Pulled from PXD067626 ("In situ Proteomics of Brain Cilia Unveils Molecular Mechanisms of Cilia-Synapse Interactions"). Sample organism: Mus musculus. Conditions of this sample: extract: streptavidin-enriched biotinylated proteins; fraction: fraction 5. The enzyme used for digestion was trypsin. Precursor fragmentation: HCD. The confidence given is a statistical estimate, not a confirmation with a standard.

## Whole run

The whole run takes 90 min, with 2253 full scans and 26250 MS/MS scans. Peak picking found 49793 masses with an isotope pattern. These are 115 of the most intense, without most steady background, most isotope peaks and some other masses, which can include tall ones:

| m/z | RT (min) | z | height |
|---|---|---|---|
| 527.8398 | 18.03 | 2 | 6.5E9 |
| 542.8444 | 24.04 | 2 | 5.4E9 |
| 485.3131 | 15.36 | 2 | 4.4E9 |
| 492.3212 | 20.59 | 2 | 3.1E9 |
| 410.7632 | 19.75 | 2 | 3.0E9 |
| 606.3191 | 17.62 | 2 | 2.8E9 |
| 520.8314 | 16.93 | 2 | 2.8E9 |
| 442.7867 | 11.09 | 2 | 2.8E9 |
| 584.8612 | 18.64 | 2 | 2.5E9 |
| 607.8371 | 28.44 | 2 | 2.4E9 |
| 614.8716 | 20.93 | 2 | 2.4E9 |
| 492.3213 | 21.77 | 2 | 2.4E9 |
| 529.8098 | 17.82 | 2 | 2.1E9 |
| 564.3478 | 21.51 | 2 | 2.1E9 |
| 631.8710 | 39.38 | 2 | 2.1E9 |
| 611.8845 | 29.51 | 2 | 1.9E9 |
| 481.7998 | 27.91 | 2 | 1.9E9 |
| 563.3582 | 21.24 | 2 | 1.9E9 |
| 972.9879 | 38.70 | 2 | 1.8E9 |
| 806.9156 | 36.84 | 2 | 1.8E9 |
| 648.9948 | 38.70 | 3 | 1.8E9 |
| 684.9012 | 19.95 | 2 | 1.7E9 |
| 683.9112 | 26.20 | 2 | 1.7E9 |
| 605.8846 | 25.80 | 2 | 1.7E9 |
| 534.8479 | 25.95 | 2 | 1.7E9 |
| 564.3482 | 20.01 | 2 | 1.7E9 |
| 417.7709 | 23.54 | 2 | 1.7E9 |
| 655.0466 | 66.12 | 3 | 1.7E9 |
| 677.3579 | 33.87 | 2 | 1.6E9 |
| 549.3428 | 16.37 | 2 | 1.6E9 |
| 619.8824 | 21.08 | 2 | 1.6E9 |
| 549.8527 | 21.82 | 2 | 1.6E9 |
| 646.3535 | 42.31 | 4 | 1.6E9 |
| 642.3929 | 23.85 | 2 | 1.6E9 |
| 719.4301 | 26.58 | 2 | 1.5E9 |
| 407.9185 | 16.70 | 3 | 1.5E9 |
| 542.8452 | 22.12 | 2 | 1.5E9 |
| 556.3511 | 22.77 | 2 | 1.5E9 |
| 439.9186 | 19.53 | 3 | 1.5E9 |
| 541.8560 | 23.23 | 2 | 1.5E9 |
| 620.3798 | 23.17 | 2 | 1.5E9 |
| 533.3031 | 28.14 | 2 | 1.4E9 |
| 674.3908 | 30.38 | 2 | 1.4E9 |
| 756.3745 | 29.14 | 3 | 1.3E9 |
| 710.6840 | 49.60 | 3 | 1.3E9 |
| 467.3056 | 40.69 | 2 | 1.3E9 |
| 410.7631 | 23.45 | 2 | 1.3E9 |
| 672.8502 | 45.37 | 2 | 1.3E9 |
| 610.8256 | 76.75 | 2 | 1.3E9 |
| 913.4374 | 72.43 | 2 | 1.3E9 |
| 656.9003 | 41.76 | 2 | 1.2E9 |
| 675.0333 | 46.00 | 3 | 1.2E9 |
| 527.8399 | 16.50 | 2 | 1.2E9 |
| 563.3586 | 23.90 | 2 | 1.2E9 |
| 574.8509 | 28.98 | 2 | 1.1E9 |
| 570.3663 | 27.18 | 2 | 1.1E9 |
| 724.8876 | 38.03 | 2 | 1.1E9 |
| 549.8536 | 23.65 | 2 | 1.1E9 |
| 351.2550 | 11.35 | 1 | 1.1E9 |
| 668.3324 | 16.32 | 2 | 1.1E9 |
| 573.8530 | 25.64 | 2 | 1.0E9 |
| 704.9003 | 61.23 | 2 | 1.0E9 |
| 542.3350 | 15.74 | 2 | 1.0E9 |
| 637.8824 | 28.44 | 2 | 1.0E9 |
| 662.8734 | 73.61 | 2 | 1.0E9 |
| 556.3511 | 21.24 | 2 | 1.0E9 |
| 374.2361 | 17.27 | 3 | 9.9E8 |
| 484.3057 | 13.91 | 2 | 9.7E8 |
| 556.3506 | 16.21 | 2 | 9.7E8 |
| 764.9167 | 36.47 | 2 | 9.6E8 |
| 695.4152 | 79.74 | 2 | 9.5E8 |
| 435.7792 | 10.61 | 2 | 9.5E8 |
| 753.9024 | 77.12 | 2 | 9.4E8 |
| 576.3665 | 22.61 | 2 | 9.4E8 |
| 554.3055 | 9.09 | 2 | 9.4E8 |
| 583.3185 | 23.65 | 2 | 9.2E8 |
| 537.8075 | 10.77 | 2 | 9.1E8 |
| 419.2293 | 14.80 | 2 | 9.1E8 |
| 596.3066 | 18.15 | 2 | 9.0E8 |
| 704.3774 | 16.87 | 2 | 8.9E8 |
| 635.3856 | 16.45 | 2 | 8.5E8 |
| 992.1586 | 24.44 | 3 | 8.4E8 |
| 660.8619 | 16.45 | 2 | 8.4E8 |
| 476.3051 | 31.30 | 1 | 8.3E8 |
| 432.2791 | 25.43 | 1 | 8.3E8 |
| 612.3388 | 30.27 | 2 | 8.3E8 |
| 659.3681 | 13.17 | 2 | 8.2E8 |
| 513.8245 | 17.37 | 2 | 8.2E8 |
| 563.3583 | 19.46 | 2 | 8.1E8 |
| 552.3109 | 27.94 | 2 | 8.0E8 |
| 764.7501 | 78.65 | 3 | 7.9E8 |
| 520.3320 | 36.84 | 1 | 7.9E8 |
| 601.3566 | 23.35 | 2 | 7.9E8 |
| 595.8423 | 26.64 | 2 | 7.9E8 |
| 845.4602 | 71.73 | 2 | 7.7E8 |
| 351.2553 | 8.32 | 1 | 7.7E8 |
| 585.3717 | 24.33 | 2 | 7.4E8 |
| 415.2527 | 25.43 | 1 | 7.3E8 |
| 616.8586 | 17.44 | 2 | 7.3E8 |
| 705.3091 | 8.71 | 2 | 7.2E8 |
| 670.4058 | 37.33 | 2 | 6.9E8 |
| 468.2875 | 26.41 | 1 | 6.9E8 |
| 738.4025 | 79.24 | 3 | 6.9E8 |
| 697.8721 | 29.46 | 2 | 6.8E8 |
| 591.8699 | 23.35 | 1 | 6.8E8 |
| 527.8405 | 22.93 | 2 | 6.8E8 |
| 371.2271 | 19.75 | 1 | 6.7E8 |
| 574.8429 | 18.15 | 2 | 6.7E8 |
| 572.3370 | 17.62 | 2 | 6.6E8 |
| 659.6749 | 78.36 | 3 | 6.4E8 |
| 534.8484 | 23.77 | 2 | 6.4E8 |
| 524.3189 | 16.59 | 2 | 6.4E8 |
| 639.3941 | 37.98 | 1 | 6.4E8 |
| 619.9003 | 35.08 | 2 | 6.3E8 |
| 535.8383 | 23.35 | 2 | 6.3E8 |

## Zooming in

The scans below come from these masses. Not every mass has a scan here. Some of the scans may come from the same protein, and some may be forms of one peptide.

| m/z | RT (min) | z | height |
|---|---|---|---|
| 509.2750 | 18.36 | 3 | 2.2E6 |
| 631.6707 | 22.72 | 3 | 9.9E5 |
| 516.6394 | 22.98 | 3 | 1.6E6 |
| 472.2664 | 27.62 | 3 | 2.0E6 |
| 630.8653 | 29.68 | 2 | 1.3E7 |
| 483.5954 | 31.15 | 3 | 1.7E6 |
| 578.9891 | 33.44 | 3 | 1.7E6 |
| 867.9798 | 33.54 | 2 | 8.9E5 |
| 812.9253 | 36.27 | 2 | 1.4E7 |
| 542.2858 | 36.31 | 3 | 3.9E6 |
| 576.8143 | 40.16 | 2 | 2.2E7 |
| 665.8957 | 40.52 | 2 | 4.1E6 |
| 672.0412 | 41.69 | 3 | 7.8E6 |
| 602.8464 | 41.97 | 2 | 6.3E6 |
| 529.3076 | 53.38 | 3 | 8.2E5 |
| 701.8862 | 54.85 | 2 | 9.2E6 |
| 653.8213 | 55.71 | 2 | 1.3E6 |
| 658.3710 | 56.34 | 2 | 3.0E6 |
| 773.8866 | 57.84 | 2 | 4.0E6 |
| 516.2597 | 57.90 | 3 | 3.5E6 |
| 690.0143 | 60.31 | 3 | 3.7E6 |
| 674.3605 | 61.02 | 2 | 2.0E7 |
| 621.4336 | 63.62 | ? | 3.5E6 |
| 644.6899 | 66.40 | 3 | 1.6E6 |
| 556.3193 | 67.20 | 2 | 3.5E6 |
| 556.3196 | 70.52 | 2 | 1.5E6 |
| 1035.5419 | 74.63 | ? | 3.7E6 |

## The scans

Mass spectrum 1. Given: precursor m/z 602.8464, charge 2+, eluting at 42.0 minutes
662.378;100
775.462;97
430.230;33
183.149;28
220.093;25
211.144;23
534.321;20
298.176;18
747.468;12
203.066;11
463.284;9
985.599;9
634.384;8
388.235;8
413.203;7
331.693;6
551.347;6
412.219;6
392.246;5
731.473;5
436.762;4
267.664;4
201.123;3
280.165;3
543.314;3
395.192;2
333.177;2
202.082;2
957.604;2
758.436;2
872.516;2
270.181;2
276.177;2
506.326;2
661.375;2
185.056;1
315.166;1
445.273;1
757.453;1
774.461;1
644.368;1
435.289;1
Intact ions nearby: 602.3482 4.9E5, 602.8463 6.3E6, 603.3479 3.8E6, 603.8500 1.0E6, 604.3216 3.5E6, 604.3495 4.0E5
Assigned peaks: 662.378 b4, 775.462 b5, 430.230 y4, 183.149 int(LP-CO), 220.093 y2, 211.144 int(LP), 534.321 b3, 298.176 int(PLS), 747.468 a5, 203.066 y2-NH3, 463.284 b2, 985.599 b7, 634.384 a4, 413.203 y4-NH3, 412.219 y4-H2O, 392.246 b1, 201.123 int(LS), 280.165 int(PLS-H2O), 543.314 y5, 333.177 y3, 202.082 y2-H2O, 957.604 a7, 758.436 b5-NH3, 872.516 b6, 506.326 a3, 315.166 y3-H2O, 445.273 b2-H2O, 757.453 b5-H2O, 644.368 b4-H2O, 435.289 a2
Best match: (tmtpro)-SAAQLPLSN [99%]

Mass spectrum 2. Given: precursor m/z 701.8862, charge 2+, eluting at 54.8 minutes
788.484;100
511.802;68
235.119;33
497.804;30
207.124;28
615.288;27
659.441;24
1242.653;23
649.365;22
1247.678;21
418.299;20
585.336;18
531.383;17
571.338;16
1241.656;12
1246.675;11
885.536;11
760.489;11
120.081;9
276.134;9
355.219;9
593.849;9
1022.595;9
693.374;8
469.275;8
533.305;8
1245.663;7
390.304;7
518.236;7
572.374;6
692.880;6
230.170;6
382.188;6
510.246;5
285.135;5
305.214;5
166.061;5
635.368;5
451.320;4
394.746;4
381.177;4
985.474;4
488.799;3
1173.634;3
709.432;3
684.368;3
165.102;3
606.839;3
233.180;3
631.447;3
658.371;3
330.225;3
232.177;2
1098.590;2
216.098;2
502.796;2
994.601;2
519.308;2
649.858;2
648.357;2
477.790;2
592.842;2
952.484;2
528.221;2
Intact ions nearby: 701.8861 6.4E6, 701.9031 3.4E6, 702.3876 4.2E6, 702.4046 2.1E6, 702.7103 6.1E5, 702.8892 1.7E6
Assigned peaks: 788.484 b4, 511.802 b6 2+, 235.119 int(PH), 207.124 int(PH-CO), 615.288 y5, 659.441 b3, 649.365 b8 2+, 418.299 b1, 585.336 b7 2+, 531.383 b2, 885.536 b5, 760.489 a4, 120.081 immonium F, 276.134 int(FQ), 1022.595 b6, 693.374 parent-NH3 2+, 390.304 a1, 518.236 y4, 692.880 parent-H2O 2+, 382.188 int(PHF), 510.246 int(PHFQ), 285.135 int(HF), 305.214 whole tag, 381.177 y3, 985.474 y8, 631.447 a3, 216.098 y2-H2O, 502.796 b6-H2O 2+, 994.601 a6
Best match: (tmtpro)-ILQEPHFQS [99%]

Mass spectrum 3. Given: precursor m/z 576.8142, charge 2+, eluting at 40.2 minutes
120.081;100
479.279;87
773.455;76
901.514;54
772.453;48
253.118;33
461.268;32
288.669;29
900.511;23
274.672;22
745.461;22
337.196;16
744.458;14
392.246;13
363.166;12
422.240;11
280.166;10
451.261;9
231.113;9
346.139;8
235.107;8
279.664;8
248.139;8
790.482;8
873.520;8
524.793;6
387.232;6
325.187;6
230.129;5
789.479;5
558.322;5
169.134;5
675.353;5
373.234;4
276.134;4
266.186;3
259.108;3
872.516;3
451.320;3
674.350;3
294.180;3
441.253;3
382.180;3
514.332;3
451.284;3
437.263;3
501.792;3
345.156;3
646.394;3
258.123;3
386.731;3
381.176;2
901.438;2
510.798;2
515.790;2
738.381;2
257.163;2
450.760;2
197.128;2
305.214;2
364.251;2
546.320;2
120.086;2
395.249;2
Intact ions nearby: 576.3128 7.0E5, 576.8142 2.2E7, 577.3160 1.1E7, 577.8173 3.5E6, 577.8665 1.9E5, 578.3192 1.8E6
Assigned peaks: 120.081 immonium F, 479.279 b2, 772.453 b5, 253.118 y2, 461.268 b2-H2O, 900.511 b6, 744.458 a5, 392.246 b1, 363.166 y3-H2O, 422.240 int(PPVQ), 235.107 y2-H2O, 248.139 int(QF-CO), 325.187 int(PVQ), 558.322 b3-H2O, 169.134 int(PV-CO), 276.134 int(QF), 872.516 a6, 674.350 y6, 294.180 int(PPV), 451.284 a2, 381.176 y3, 197.128 int(PV), 305.214 whole tag, 364.251 a1
Best match: (tmtpro)-SSPPVQFS [95%]

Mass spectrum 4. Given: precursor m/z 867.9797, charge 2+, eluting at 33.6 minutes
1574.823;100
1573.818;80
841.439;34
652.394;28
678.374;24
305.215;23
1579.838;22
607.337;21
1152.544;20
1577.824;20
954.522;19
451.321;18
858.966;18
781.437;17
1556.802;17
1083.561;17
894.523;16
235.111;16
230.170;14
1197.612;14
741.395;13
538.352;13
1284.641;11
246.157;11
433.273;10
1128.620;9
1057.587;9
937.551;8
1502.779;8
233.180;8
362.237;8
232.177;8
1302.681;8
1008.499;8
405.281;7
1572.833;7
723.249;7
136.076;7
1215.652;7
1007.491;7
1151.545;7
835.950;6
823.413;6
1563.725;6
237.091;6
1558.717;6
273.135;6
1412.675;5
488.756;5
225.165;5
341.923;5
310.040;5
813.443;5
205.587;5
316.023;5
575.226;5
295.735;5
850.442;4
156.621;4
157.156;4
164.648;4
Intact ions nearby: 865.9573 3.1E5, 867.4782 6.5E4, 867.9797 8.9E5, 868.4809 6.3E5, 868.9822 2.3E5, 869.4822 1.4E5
Assigned peaks: 841.439 b6, 652.394 y3, 678.374 b5, 305.215 whole tag, 607.337 b4, 954.522 b7, 451.321 y1, 858.966 parent-H2O 2+, 781.437 y4, 1083.561 b8, 894.523 y5, 1197.612 b9, 538.352 y2, 1284.641 b10, 433.273 b2, 1128.620 y7, 1057.587 y6, 362.237 b1, 1302.681 y9, 405.281 a2, 136.076 immonium Y, 1215.652 y8, 813.443 a6
Best match: (tmtpro)-GASSAYLENSK(tmtpro) [99%]

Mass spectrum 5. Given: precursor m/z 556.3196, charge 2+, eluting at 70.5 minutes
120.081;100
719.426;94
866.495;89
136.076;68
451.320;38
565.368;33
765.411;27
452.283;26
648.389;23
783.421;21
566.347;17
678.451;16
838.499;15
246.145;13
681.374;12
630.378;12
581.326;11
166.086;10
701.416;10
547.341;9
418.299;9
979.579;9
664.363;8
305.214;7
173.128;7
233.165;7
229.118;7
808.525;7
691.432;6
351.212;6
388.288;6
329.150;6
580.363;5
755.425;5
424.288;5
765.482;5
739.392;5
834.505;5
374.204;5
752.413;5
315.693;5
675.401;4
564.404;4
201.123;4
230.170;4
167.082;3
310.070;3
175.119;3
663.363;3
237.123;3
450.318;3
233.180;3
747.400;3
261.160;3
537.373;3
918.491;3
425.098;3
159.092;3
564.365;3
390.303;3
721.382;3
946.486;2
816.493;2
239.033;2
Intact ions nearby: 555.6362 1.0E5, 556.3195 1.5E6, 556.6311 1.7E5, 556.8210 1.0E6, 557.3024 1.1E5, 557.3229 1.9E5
Assigned peaks: 120.081 immonium F, 719.426 b4, 866.495 b5, 648.389 b3, 838.499 a5, 246.145 y2, 630.378 b3-H2O, 701.416 b4-H2O, 547.341 b2, 418.299 b1, 979.579 b6, 305.214 whole tag, 233.165 int(FL-CO), 229.118 y2-NH3, 691.432 a4, 261.160 int(FL), 390.303 a1
Best match: (tmtpro)-LETAFLN [98%]

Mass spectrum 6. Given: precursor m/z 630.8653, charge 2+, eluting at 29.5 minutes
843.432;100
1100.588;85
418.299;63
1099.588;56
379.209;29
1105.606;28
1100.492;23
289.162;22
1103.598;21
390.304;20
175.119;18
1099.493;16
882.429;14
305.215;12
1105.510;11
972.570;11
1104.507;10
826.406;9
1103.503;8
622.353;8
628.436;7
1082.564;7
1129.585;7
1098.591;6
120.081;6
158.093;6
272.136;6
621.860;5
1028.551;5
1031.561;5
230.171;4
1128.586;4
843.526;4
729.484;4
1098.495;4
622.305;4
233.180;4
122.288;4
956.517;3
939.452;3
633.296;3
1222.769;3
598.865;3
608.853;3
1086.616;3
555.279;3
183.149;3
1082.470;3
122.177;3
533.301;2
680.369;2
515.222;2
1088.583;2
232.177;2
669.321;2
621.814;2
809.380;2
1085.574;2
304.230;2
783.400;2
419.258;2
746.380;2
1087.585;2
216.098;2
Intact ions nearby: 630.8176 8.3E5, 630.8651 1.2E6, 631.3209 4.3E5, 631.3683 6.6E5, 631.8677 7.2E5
Assigned peaks: 843.432 y7, 418.299 b1, 289.162 y2, 390.304 a1, 175.119 y1, 305.215 whole tag, 972.570 b6, 826.406 y7-NH3, 622.353 parent-NH3 2+, 628.436 b3, 158.093 y1-NH3, 272.136 y2-NH3, 621.860 parent-H2O 2+, 843.526 b5, 729.484 b4, 633.296 y5, 1086.616 b7, 555.279 int(PITNE), 515.222 y4-NH3, 669.321 int(PITNEN), 746.380 y6, 216.098 int(TN)
Best match: (tmtpro)-IPITNENR [99%]

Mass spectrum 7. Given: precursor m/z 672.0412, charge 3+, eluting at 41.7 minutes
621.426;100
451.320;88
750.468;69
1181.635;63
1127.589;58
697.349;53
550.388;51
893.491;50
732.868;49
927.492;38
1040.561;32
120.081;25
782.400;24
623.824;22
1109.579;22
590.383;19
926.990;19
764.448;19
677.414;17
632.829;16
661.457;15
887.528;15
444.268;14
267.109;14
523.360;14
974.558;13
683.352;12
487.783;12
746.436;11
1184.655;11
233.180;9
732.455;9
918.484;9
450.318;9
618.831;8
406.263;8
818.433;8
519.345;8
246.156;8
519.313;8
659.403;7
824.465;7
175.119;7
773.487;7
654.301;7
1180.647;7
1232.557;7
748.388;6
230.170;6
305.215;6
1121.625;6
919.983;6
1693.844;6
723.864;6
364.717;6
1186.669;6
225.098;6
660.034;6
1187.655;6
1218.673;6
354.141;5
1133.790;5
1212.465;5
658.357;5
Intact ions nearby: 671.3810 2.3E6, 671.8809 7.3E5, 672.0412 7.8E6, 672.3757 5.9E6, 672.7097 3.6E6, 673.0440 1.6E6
Assigned peaks: 621.426 y3, 451.320 y1, 750.468 y4, 1127.589 b8, 697.349 b10 2+, 550.388 y2, 893.491 b6, 732.868 b11 2+, 1040.561 b7, 120.081 immonium F, 782.400 b12 2+, 623.824 b9-H2O 2+, 1109.579 b8-H2O, 590.383 b3, 764.448 b5, 677.414 b4, 632.829 b9 2+, 887.528 y5, 444.268 y5 2+, 267.109 int(HE), 974.558 y6, 487.783 y6 2+, 746.436 b5-H2O, 732.455 y4-H2O, 406.263 b1, 519.345 b2, 659.403 b4-H2O, 748.388 y11 2+, 305.215 whole tag, 1121.625 y7, 723.864 b11-H2O 2+, 225.098 int(SH), 354.141 int(SHE)
Best match: (tmtpro)-TLASSEFSHEAVK(tmtpro) [99%]

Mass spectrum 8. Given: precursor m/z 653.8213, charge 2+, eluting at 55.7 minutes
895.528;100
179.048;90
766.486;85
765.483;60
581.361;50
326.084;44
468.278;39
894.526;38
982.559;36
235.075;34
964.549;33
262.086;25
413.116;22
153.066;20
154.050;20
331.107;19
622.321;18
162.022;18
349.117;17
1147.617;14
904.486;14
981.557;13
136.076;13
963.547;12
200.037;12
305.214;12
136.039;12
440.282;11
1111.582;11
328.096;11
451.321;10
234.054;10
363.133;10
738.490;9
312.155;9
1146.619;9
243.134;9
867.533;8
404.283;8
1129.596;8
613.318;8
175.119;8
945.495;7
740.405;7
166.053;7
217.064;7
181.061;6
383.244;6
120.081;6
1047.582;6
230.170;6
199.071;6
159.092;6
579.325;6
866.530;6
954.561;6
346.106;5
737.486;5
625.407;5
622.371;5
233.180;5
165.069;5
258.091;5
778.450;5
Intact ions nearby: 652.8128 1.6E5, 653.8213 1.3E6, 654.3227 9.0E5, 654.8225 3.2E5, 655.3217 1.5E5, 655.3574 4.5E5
Assigned peaks: 179.048 y1, 765.483 b4, 581.361 b2, 326.084 y2, 468.278 b1, 894.526 b5, 262.086 y2-CH4SO, 413.116 y3, 349.117 y3-CH4SO, 981.557 b6, 136.076 immonium Y, 963.547 b6-H2O, 305.214 whole tag, 440.282 a1, 866.530 a5, 737.486 a4
Best match: (tmtpro)-YLALESM(ox)C(cam) [99%]

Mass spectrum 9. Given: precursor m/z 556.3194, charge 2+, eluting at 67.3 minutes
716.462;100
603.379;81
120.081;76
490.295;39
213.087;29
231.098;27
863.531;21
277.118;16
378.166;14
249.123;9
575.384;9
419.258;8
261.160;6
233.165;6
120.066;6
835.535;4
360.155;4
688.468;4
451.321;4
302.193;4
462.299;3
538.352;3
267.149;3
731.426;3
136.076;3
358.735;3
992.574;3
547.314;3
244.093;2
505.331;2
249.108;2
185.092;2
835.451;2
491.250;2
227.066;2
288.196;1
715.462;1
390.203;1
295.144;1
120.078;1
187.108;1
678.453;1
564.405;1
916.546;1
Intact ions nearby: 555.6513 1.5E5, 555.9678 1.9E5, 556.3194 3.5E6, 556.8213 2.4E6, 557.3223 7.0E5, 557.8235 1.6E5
Assigned peaks: 716.462 b4, 603.379 b3, 120.081 immonium F, 490.295 b2, 231.098 y2-H2O, 863.531 b5, 277.118 int(FE), 378.166 y3-H2O, 249.123 int(FE-CO), 575.384 a3, 419.258 b1, 261.160 int(LF), 233.165 int(LF-CO), 120.066 y1, 835.535 a5, 688.468 a4, 462.299 a2, 992.574 b6, 547.314 parent-H2O 2+, 249.108 y2, 491.250 y4-H2O, 390.203 int(LFE)
Best match: (tmtpro)-NAILFET [99%]

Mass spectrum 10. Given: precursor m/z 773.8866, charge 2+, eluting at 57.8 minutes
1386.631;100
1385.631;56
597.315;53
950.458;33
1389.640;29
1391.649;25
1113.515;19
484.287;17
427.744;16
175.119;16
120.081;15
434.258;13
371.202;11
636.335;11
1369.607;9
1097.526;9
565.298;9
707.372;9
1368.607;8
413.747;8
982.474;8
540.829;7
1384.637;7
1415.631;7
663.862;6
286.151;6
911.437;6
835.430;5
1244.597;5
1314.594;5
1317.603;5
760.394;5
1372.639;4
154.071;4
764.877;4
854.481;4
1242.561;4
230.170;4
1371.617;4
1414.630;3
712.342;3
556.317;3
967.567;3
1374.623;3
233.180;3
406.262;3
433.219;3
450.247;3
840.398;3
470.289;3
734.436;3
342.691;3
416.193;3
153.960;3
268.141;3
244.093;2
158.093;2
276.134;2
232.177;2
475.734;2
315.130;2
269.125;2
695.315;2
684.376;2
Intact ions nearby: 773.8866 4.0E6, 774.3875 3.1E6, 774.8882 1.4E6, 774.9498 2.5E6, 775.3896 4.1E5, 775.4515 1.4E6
Assigned peaks: 597.315 y4, 950.458 b6, 1113.515 y9, 175.119 y1, 120.081 immonium F, 434.258 b1, 636.335 b3, 1097.526 b7, 565.298 b2, 707.372 b4, 982.474 y8, 286.151 y2-NH3, 911.437 y7, 835.430 b5, 1244.597 b8, 764.877 parent-H2O 2+, 712.342 y5, 406.262 a1, 433.219 y3-NH3, 450.247 y3, 840.398 y6, 158.093 y1-NH3, 315.130 int(AQD), 695.315 y5-NH3
Best match: (tmtpro)-EMAAQDFFQR [99%]

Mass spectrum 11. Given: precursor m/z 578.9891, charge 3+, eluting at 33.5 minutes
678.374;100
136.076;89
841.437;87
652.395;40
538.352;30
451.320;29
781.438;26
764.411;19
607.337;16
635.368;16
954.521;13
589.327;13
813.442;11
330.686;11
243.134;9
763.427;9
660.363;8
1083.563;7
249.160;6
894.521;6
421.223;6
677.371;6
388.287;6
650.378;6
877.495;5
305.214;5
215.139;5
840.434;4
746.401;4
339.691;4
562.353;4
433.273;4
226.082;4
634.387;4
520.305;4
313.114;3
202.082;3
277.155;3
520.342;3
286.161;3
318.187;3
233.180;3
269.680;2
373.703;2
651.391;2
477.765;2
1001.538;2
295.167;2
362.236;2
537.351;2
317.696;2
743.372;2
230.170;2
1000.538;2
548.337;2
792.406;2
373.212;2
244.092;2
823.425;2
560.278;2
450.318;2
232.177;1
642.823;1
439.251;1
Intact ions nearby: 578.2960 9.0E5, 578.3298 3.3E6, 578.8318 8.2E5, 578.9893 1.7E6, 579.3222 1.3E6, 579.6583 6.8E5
Same neutral mass as scan 4, at another charge and at about the same time. Shared peaks include scan 4's b6, b7, b8, y1, y2, y3, y4 and y5.
Assigned peaks: 678.374 b5, 136.076 immonium Y, 841.437 b6, 652.395 y3, 538.352 y2, 451.320 y1, 781.438 y4, 764.411 y4-NH3, 607.337 b4, 635.368 y3-NH3, 954.521 b7, 589.327 b4-H2O, 813.442 a6, 243.134 int(LE), 763.427 y4-H2O, 660.363 b5-H2O, 1083.563 b8, 249.160 int(YL-CO), 894.521 y5, 650.378 a5, 877.495 y5-NH3, 305.214 whole tag, 215.139 int(LE-CO), 433.273 b2, 226.082 int(EN-H2O), 634.387 y3-H2O, 520.305 b3, 202.082 int(NS), 277.155 int(YL), 520.342 y2-H2O, 318.187 y3-NH3 2+, 269.680 y2 2+, 362.236 b1, 317.696 y3-H2O 2+, 244.092 int(EN), 823.425 b6-H2O, 439.251 y5-NH3 2+
Best match: (tmtpro)-GASSAYLENSK(tmtpro) [99%]

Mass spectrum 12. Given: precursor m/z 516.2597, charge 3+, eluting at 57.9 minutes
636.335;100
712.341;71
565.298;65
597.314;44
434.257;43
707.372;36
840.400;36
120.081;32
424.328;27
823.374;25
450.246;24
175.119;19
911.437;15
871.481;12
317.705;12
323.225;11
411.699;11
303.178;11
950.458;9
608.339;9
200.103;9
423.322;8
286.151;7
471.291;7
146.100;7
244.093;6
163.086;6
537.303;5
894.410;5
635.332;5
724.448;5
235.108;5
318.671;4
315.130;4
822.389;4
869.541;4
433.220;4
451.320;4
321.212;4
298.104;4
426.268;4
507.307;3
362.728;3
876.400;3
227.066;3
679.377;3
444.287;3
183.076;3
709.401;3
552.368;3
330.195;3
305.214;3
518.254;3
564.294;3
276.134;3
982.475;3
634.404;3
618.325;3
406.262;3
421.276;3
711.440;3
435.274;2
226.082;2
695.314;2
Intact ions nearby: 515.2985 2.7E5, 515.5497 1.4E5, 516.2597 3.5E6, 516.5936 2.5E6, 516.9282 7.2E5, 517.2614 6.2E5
The same neutral mass as scan 10, at another charge and at about the same time. Recurring here: that scan's b6, y1, y3, y4, y5, y6, y7 and y8.
Assigned peaks: 636.335 b3, 712.341 y5, 565.298 b2, 597.314 y4, 434.257 b1, 707.372 b4, 840.400 y6, 120.081 immonium F, 823.374 y6-NH3, 450.246 y3, 175.119 y1, 911.437 y7, 411.699 y6-H2O 2+, 303.178 y2, 950.458 b6, 608.339 a3, 200.103 int(AQ), 286.151 y2-NH3, 244.093 int(QD), 537.303 a2, 894.410 y7-NH3, 315.130 int(AQD), 822.389 y6-H2O, 433.220 y3-NH3, 679.377 a4, 305.214 whole tag, 276.134 int(FQ), 982.475 y8, 618.325 b3-H2O, 406.262 a1, 695.314 y5-NH3
Best match: (tmtpro)-EMAAQDFFQR [99%]

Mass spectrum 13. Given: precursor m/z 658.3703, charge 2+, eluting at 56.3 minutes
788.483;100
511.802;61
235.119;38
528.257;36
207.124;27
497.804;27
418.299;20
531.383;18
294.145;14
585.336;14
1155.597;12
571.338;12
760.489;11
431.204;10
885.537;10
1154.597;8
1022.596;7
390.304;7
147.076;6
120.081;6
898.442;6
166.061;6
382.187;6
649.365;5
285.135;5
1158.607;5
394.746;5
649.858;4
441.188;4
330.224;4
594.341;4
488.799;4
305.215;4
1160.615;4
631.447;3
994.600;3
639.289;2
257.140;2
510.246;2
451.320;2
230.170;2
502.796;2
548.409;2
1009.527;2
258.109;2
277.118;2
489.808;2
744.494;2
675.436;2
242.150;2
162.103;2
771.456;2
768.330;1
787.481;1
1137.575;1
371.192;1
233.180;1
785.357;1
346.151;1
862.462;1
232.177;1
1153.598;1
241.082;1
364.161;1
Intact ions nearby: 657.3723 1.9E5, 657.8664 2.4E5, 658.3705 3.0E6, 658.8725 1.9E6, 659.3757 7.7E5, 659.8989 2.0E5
Against scan 2, this peptide measures about 87.03 Da lighter. Recurring here: scan 2's b1, b2, b4, b5, b6, b6 2+ and b7 2+. Shifted by that mass: scan 2's y3 to 294.145 (y2 here), y4 to 431.204 (y3 here), y5 to 528.257 (y4 here), y8 to 898.442 (y7 here).
Assigned peaks: 788.483 b4, 511.802 b6 2+, 235.119 int(PH), 528.257 y4, 207.124 int(PH-CO), 418.299 b1, 531.383 b2, 294.145 y2, 585.336 b7 2+, 760.489 a4, 431.204 y3, 885.537 b5, 1022.596 b6, 390.304 a1, 147.076 y1, 120.081 immonium F, 898.442 y7, 382.187 int(PHF), 649.365 parent-H2O 2+, 285.135 int(HF), 649.858 parent-NH3 2+, 305.215 whole tag, 631.447 a3, 994.600 a6, 639.289 y5-H2O, 257.140 int(HF-CO), 510.246 y4-H2O, 502.796 b6-H2O 2+, 258.109 int(QE), 277.118 y2-NH3, 242.150 int(LQ), 771.456 b4-NH3, 768.330 y6-NH3, 371.192 int(LQE), 785.357 y6, 346.151 int(EPH-H2O), 364.161 int(EPH)
Best match: (tmtpro)-ILQEPHFQ [99%]

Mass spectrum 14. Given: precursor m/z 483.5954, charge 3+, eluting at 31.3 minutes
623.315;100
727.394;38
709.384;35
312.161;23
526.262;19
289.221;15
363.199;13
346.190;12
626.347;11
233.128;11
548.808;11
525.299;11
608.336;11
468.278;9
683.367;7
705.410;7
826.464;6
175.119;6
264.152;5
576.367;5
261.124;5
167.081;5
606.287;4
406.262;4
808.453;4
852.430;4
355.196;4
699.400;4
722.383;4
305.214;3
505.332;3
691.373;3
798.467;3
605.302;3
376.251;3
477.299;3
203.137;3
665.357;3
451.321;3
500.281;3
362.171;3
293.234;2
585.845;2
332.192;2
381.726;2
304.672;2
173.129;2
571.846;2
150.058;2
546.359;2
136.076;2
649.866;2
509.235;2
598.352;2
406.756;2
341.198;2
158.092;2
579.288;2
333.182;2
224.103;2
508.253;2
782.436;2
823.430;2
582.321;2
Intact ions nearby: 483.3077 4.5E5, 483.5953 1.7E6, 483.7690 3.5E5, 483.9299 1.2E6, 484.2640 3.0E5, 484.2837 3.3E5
Assigned peaks: 623.315 y5, 727.394 b4, 709.384 b4-H2O, 312.161 y5 2+, 526.262 y4, 363.199 y3, 626.347 b3, 233.128 int(PY-CO), 525.299 b2, 608.336 b3-H2O, 468.278 b1, 826.464 b5, 175.119 y1, 261.124 int(PY), 606.287 y5-NH3, 808.453 b5-H2O, 699.400 a4, 722.383 y6, 305.214 whole tag, 798.467 a5, 605.302 y5-H2O, 362.171 int(PYT), 136.076 immonium Y, 509.235 y4-NH3, 598.352 a3, 158.092 y1-NH3, 508.253 y4-H2O, 823.430 y7
Best match: (tmtpro)-YGTTVPYTSR [99%]

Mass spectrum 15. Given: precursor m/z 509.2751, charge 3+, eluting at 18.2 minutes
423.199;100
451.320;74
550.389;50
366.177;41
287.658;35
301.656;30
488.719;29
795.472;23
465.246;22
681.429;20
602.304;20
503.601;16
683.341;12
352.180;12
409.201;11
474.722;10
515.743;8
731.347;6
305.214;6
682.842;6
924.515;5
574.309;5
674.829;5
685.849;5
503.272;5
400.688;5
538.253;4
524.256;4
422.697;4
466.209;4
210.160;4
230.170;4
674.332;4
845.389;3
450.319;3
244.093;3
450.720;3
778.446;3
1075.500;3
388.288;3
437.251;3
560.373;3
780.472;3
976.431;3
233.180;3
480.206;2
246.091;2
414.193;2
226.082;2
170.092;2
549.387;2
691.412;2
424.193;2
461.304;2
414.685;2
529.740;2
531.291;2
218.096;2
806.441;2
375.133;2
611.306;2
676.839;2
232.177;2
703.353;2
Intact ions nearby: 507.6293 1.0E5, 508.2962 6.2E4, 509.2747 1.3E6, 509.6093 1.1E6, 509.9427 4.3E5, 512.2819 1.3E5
Assigned peaks: 423.199 b4 2+, 451.320 y1, 550.389 y2, 366.177 b3 2+, 301.656 b2 2+, 488.719 b5 2+, 795.472 y4, 465.246 b1, 681.429 y3, 602.304 b2, 503.601 parent-NH3 3+, 731.347 b3, 305.214 whole tag, 924.515 y5, 574.309 a2, 503.272 parent-H2O 3+, 538.253 b6 2+, 845.389 b4, 244.093 int(EN), 778.446 y4-NH3, 1075.500 b6, 437.251 a1, 976.431 b5, 480.206 b5-NH3 2+, 246.091 int(NM), 414.193 b4-H2O 2+, 226.082 int(EN-H2O), 414.685 b4-NH3 2+, 529.740 b6-NH3 2+, 531.291 y6 2+, 218.096 int(NM-CO), 375.133 int(ENM), 703.353 a3
Best match: (tmtpro)-C(cam)HENMVK(tmtpro) [99%]

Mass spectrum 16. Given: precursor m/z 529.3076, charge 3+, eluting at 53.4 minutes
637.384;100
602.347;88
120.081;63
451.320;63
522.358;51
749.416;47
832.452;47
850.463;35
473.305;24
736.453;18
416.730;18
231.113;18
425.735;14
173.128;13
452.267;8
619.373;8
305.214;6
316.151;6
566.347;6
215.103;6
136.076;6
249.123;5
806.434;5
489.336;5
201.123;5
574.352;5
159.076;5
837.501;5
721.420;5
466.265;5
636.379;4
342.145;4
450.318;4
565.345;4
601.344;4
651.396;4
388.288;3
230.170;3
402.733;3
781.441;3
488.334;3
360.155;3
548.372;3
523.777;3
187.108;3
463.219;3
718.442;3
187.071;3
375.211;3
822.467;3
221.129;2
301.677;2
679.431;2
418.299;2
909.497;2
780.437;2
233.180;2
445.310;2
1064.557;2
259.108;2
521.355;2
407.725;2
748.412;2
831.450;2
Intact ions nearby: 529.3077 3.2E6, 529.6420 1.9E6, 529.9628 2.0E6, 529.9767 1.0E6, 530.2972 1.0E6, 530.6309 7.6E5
Assigned peaks: 637.384 y3, 602.347 b3, 120.081 immonium F, 451.320 y1, 522.358 y2, 749.416 b4, 832.452 b5-H2O, 850.463 b5, 473.305 b2, 736.453 y4, 231.113 int(FT-H2O), 173.128 int(TV-CO), 619.373 y3-H2O, 305.214 whole tag, 316.151 int(TVD), 215.103 int(VD), 249.123 int(FT), 201.123 int(TV), 574.352 a3, 159.076 int(DA-CO), 837.501 y5, 721.420 a4, 187.108 int(VD-CO), 463.219 int(FTVD), 718.442 y4-H2O, 187.071 int(DA), 822.467 a5, 221.129 int(FT-CO), 445.310 a2, 1064.557 b7
Best match: (tmtpro)-PAEFTVDAK(tmtpro) [99%]

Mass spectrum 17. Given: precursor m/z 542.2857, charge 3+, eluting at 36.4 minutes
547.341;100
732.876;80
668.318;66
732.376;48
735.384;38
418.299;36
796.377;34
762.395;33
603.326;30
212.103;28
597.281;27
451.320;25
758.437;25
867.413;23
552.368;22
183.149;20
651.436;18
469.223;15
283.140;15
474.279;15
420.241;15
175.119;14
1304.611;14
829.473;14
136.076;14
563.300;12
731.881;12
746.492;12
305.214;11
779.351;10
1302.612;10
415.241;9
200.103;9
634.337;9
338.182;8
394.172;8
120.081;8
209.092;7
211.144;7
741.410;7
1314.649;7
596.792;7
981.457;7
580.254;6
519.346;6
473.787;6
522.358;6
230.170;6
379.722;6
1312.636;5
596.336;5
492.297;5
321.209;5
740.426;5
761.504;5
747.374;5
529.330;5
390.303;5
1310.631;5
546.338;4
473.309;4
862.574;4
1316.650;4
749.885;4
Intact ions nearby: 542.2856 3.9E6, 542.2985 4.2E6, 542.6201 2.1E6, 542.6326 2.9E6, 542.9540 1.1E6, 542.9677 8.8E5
Assigned peaks: 547.341 b2, 668.318 y5, 418.299 b1, 796.377 y6, 212.103 int(PN), 597.281 y4, 758.437 b4, 867.413 y7, 469.223 y3, 283.140 int(PNA), 175.119 y1, 829.473 b5, 136.076 immonium Y, 305.214 whole tag, 779.351 y6-NH3, 200.103 int(AQ), 338.182 y2, 741.410 b4-NH3, 981.457 y8, 580.254 y4-NH3, 519.346 a2, 740.426 b4-H2O, 529.330 b2-H2O, 390.303 a1
Best match: (tmtpro)-LEPNAQAQMYR [99%]

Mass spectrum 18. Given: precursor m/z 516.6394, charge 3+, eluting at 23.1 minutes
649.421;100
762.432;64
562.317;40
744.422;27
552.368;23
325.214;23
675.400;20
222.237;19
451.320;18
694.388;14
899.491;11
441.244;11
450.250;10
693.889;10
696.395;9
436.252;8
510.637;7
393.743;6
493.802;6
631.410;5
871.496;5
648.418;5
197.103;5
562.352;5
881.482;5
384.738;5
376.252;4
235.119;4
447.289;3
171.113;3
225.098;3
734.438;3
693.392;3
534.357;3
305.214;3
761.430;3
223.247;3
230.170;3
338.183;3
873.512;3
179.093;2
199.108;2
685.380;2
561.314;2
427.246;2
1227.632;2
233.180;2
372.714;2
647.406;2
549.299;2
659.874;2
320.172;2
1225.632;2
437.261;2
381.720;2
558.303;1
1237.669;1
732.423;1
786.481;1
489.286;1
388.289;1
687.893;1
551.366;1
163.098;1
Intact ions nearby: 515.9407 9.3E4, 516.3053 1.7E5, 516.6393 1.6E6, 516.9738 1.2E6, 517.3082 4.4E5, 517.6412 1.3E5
Assigned peaks: 649.421 y3, 762.432 b5, 562.317 b3, 744.422 b5-H2O, 552.368 y2, 325.214 y3 2+, 675.400 b4, 451.320 y1, 899.491 b6, 441.244 b6-H2O 2+, 450.250 b6 2+, 510.637 parent-H2O 3+, 393.743 y4 2+, 493.802 y6 2+, 631.410 y3-H2O, 871.496 a6, 197.103 int(SH-CO), 881.482 b6-H2O, 384.738 y4-H2O 2+, 376.252 b1, 235.119 int(HP), 447.289 b2, 171.113 int(PT-CO), 225.098 int(SH), 734.438 a5, 534.357 y2-H2O, 305.214 whole tag, 338.183 int(ISH), 873.512 y5, 199.108 int(PT), 647.406 a4, 549.299 b8 2+, 320.172 int(ISH-H2O), 437.261 y5 2+, 786.481 y4
Best match: (tmtpro)-AADISHPTK(tmtpro) [99%]

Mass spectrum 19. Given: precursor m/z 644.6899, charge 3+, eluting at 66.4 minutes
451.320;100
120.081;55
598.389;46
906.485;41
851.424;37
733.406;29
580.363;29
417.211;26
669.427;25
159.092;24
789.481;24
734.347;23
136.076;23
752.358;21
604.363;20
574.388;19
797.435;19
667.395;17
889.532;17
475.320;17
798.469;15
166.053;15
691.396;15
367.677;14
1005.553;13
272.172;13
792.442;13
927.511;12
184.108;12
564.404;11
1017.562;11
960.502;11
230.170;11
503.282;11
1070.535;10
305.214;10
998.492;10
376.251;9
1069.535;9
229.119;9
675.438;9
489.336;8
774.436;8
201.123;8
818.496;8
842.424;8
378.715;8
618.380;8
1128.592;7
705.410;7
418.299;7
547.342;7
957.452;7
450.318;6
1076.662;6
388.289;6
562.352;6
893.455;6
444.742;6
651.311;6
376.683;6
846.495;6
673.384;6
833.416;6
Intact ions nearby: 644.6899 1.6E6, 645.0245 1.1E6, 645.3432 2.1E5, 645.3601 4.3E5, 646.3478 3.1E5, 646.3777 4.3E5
Assigned peaks: 451.320 y1, 120.081 immonium F, 598.389 y2, 906.485 b6, 669.427 y3, 604.363 b3, 798.469 y4, 691.396 b4, 1005.553 b7, 792.442 b5, 927.511 y5, 305.214 whole tag, 376.251 b1, 489.336 b2, 774.436 b5-H2O, 673.384 b4-H2O
Best match: (tmtpro)-ALDSTNVEEAFK(tmtpro) [99%]

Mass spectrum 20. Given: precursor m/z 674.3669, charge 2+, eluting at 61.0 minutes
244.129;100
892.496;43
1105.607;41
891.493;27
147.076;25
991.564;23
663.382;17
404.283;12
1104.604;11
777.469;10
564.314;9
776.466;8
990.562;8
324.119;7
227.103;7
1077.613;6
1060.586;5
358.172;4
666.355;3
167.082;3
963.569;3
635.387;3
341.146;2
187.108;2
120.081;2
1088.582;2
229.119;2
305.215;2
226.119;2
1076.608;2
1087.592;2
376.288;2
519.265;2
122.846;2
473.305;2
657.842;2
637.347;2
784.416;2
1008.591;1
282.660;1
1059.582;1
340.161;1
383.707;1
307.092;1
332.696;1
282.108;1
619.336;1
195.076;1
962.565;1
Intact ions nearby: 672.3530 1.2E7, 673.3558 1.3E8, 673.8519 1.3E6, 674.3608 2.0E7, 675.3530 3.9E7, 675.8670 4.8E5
Assigned peaks: 244.129 y2, 891.493 b5, 147.076 y1, 663.382 b3, 404.283 b1, 1104.604 b7, 564.314 b2, 776.466 b4, 990.562 b6, 227.103 y2-NH3, 358.172 y3, 635.387 a3, 341.146 y3-NH3, 229.119 int(LD), 305.215 whole tag, 226.119 y2-H2O, 1076.608 a7, 376.288 a1, 784.416 y7, 340.161 y3-H2O, 962.565 a6
Best match: (tmtpro)-VC(cam)VLDVNPQ [99%]

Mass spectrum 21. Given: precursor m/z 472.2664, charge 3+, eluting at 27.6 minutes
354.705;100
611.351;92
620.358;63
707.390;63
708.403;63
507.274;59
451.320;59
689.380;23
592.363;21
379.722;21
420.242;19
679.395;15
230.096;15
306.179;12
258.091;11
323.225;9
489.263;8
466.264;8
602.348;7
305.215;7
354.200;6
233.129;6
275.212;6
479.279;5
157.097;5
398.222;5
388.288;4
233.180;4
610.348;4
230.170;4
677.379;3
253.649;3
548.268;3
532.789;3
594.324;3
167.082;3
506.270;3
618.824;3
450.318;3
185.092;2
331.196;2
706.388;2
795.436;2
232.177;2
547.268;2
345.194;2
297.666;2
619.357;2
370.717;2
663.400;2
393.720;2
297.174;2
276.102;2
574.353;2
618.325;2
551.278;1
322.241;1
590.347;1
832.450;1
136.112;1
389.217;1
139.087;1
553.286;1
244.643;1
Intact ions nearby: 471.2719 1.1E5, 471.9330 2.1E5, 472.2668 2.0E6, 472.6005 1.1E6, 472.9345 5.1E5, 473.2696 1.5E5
Assigned peaks: 354.705 y3 2+, 611.351 y2, 620.358 b3, 707.390 b4, 708.403 y3, 507.274 b2, 451.320 y1, 689.380 b4-H2O, 592.363 a3, 420.242 b1, 679.395 a4, 230.096 int(PC(cam)-CO), 306.179 y2 2+, 258.091 int(PC(cam)), 489.263 b2-H2O, 466.264 parent-H2O 3+, 602.348 b3-H2O, 305.215 whole tag, 479.279 a2, 157.097 int(SP-CO), 398.222 y4 2+, 594.324 y2-NH3, 167.082 int(SP-H2O), 185.092 int(SP), 795.436 y4, 297.666 y2-NH3 2+, 389.217 y4-H2O 2+
Best match: (tmtpro)-DSLSPC(cam)K(tmtpro) [99%]

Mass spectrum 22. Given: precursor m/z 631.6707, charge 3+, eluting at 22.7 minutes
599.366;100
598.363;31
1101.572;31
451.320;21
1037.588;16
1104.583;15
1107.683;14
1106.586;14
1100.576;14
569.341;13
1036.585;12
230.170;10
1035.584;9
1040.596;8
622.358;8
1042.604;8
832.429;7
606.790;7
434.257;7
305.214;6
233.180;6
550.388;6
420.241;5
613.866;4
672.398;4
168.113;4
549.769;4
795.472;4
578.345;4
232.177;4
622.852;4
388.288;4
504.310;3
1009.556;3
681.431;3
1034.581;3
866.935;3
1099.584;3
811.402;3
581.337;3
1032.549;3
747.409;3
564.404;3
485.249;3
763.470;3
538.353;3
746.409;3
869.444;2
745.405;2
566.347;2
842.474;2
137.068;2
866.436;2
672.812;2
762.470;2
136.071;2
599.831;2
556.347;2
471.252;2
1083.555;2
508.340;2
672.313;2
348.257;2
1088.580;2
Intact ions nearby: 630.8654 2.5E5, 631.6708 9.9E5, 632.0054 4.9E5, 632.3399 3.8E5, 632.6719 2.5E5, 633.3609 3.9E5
Relative to scan 15, this peptide measures about 367.19 Da heavier. Recurring here: scan 15's y1, y2, y3 and y4. Moved by the same mass, divided by the ion's charge: scan 15's b1 to 832.429 (b5 here), b2 2+ to 485.249 (b6 2+ here), b3 2+ to 549.769 (b7 2+ here), b4 2+ to 606.790 (b8 2+ here), b5 2+ to 672.313 (b9 2+ here).
Assigned peaks: 451.320 y1, 832.429 b5, 606.790 b8 2+, 305.214 whole tag, 550.388 y2, 672.398 b4, 549.769 b7 2+, 795.472 y4, 504.310 b2, 681.431 y3, 485.249 b6 2+, 672.812 b9 2+ iso1, 672.313 b9 2+
Best match: (tmtpro)-QAPAC(cam)HENMVK(tmtpro) [90%]

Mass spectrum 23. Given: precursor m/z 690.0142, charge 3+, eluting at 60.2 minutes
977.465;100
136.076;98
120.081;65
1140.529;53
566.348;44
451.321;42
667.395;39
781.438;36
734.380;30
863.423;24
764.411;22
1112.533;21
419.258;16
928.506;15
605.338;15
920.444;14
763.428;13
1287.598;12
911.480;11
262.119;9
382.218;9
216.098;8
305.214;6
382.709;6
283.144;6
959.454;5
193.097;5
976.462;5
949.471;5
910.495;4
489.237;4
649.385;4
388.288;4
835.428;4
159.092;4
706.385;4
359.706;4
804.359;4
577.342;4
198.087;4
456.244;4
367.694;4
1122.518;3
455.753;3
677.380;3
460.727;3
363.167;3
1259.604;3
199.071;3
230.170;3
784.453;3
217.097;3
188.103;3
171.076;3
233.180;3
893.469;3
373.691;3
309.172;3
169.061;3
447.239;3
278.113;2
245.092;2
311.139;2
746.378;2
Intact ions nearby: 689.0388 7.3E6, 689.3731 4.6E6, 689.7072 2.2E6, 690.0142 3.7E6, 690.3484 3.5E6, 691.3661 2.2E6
Assigned peaks: 977.465 b6, 136.076 immonium Y, 120.081 immonium F, 1140.529 b7, 566.348 y2, 451.321 y1, 667.395 y3, 781.438 y4, 734.380 b3, 863.423 b4, 764.411 y4-NH3, 1112.533 a7, 419.258 b1, 928.506 y5, 605.338 b2, 920.444 b5, 763.428 y4-H2O, 1287.598 b8, 911.480 y5-NH3, 262.119 int(FN), 382.218 y4-H2O 2+, 216.098 int(NT), 305.214 whole tag, 382.709 y4-NH3 2+, 283.144 int(YF-CO), 959.454 b6-H2O, 949.471 a6, 910.495 y5-H2O, 649.385 y3-H2O, 835.428 a4, 159.092 immonium W, 706.385 a3, 577.342 a2, 198.087 int(NT-H2O), 456.244 y5-NH3 2+, 1122.518 b7-H2O, 455.753 y5-H2O 2+, 363.167 int(FNT), 1259.604 a8, 188.103 int(NT-CO), 278.113 int(GGY), 311.139 int(YF)
Best match: (tmtpro)-NWEEGGYFNTDK(tmtpro) [99%]

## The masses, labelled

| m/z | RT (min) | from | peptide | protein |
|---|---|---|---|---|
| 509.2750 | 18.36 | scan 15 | (tmtpro)-C(cam)HENMVK(tmtpro) | Ap2a1 |
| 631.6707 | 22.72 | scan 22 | (tmtpro)-QAPAC(cam)HENMVK(tmtpro) | Ap2a1 |
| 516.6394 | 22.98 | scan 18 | (tmtpro)-AADISHPTK(tmtpro) | Pde1b |
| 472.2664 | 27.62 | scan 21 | (tmtpro)-DSLSPC(cam)K(tmtpro) | Mpp2 |
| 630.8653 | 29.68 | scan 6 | (tmtpro)-IPITNENR | Ube3a |
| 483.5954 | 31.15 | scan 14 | (tmtpro)-YGTTVPYTSR | Mpp2 |
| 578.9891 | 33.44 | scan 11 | (tmtpro)-GASSAYLENSK(tmtpro) | Ube3a |
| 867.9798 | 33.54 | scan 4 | (tmtpro)-GASSAYLENSK(tmtpro) | Ube3a |
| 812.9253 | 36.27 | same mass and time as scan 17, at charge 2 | (tmtpro)-LEPNAQAQMYR | Ap2a1 |
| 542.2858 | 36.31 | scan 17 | (tmtpro)-LEPNAQAQMYR | Ap2a1 |
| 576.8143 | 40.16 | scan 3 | (tmtpro)-SSPPVQFS | Ap2a1 |
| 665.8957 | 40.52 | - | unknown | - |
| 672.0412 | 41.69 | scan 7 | (tmtpro)-TLASSEFSHEAVK(tmtpro) | Ap2a1 (or a close relative) |
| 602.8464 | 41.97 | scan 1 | (tmtpro)-SAAQLPLSN | Ptges2 |
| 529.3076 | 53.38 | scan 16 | (tmtpro)-PAEFTVDAK(tmtpro) | Flna |
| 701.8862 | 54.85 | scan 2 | (tmtpro)-ILQEPHFQS | Mpp2 |
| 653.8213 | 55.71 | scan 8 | (tmtpro)-YLALESM(ox)C(cam) | Ap2a1 (or a close relative) |
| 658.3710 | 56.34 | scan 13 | (tmtpro)-ILQEPHFQ | Mpp2 |
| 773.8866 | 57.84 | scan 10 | (tmtpro)-EMAAQDFFQR | Ap2a1 |
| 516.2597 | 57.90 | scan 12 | (tmtpro)-EMAAQDFFQR | Ap2a1 |
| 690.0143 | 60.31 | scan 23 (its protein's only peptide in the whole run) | (tmtpro)-NWEEGGYFNTDK(tmtpro) | Acsl3 (rests on one peptide) |
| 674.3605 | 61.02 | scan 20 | (tmtpro)-VC(cam)VLDVNPQ | Mpp2 |
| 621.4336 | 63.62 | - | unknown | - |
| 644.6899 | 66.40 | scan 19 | (tmtpro)-ALDSTNVEEAFK(tmtpro) | Rab11b |
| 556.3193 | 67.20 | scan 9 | (tmtpro)-NAILFET | Ap2a1 |
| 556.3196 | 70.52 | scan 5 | (tmtpro)-LETAFLN | Ube3a |
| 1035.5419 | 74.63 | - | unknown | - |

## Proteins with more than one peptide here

- Scans 2, 13, 14, 20 and 21: 5 peptides of MAGUK p55 subfamily member 2 (Mpp2, Q9WV34). These scans cover residues 94-102, 241-247, 378-387 and 443-451 of its 552 residues.
- Scans 3, 7, 8, 9, 10, 12, 15, 17 and 22: 8 peptides of AP-2 complex subunit alpha-1 (Ap2a1, P17426). These scans cover residues 307-313, 347-367, 488-498, 517-524, 869-878 and 945-955 of its 977 residues. 2 of the peptides could also come from a close relative.
- Scans 4, 5, 6 and 11: 3 peptides of Ubiquitin-protein ligase E3A (Ube3a, O08759). These scans cover residues 89-99, 247-253 and 698-705 of its 870 residues.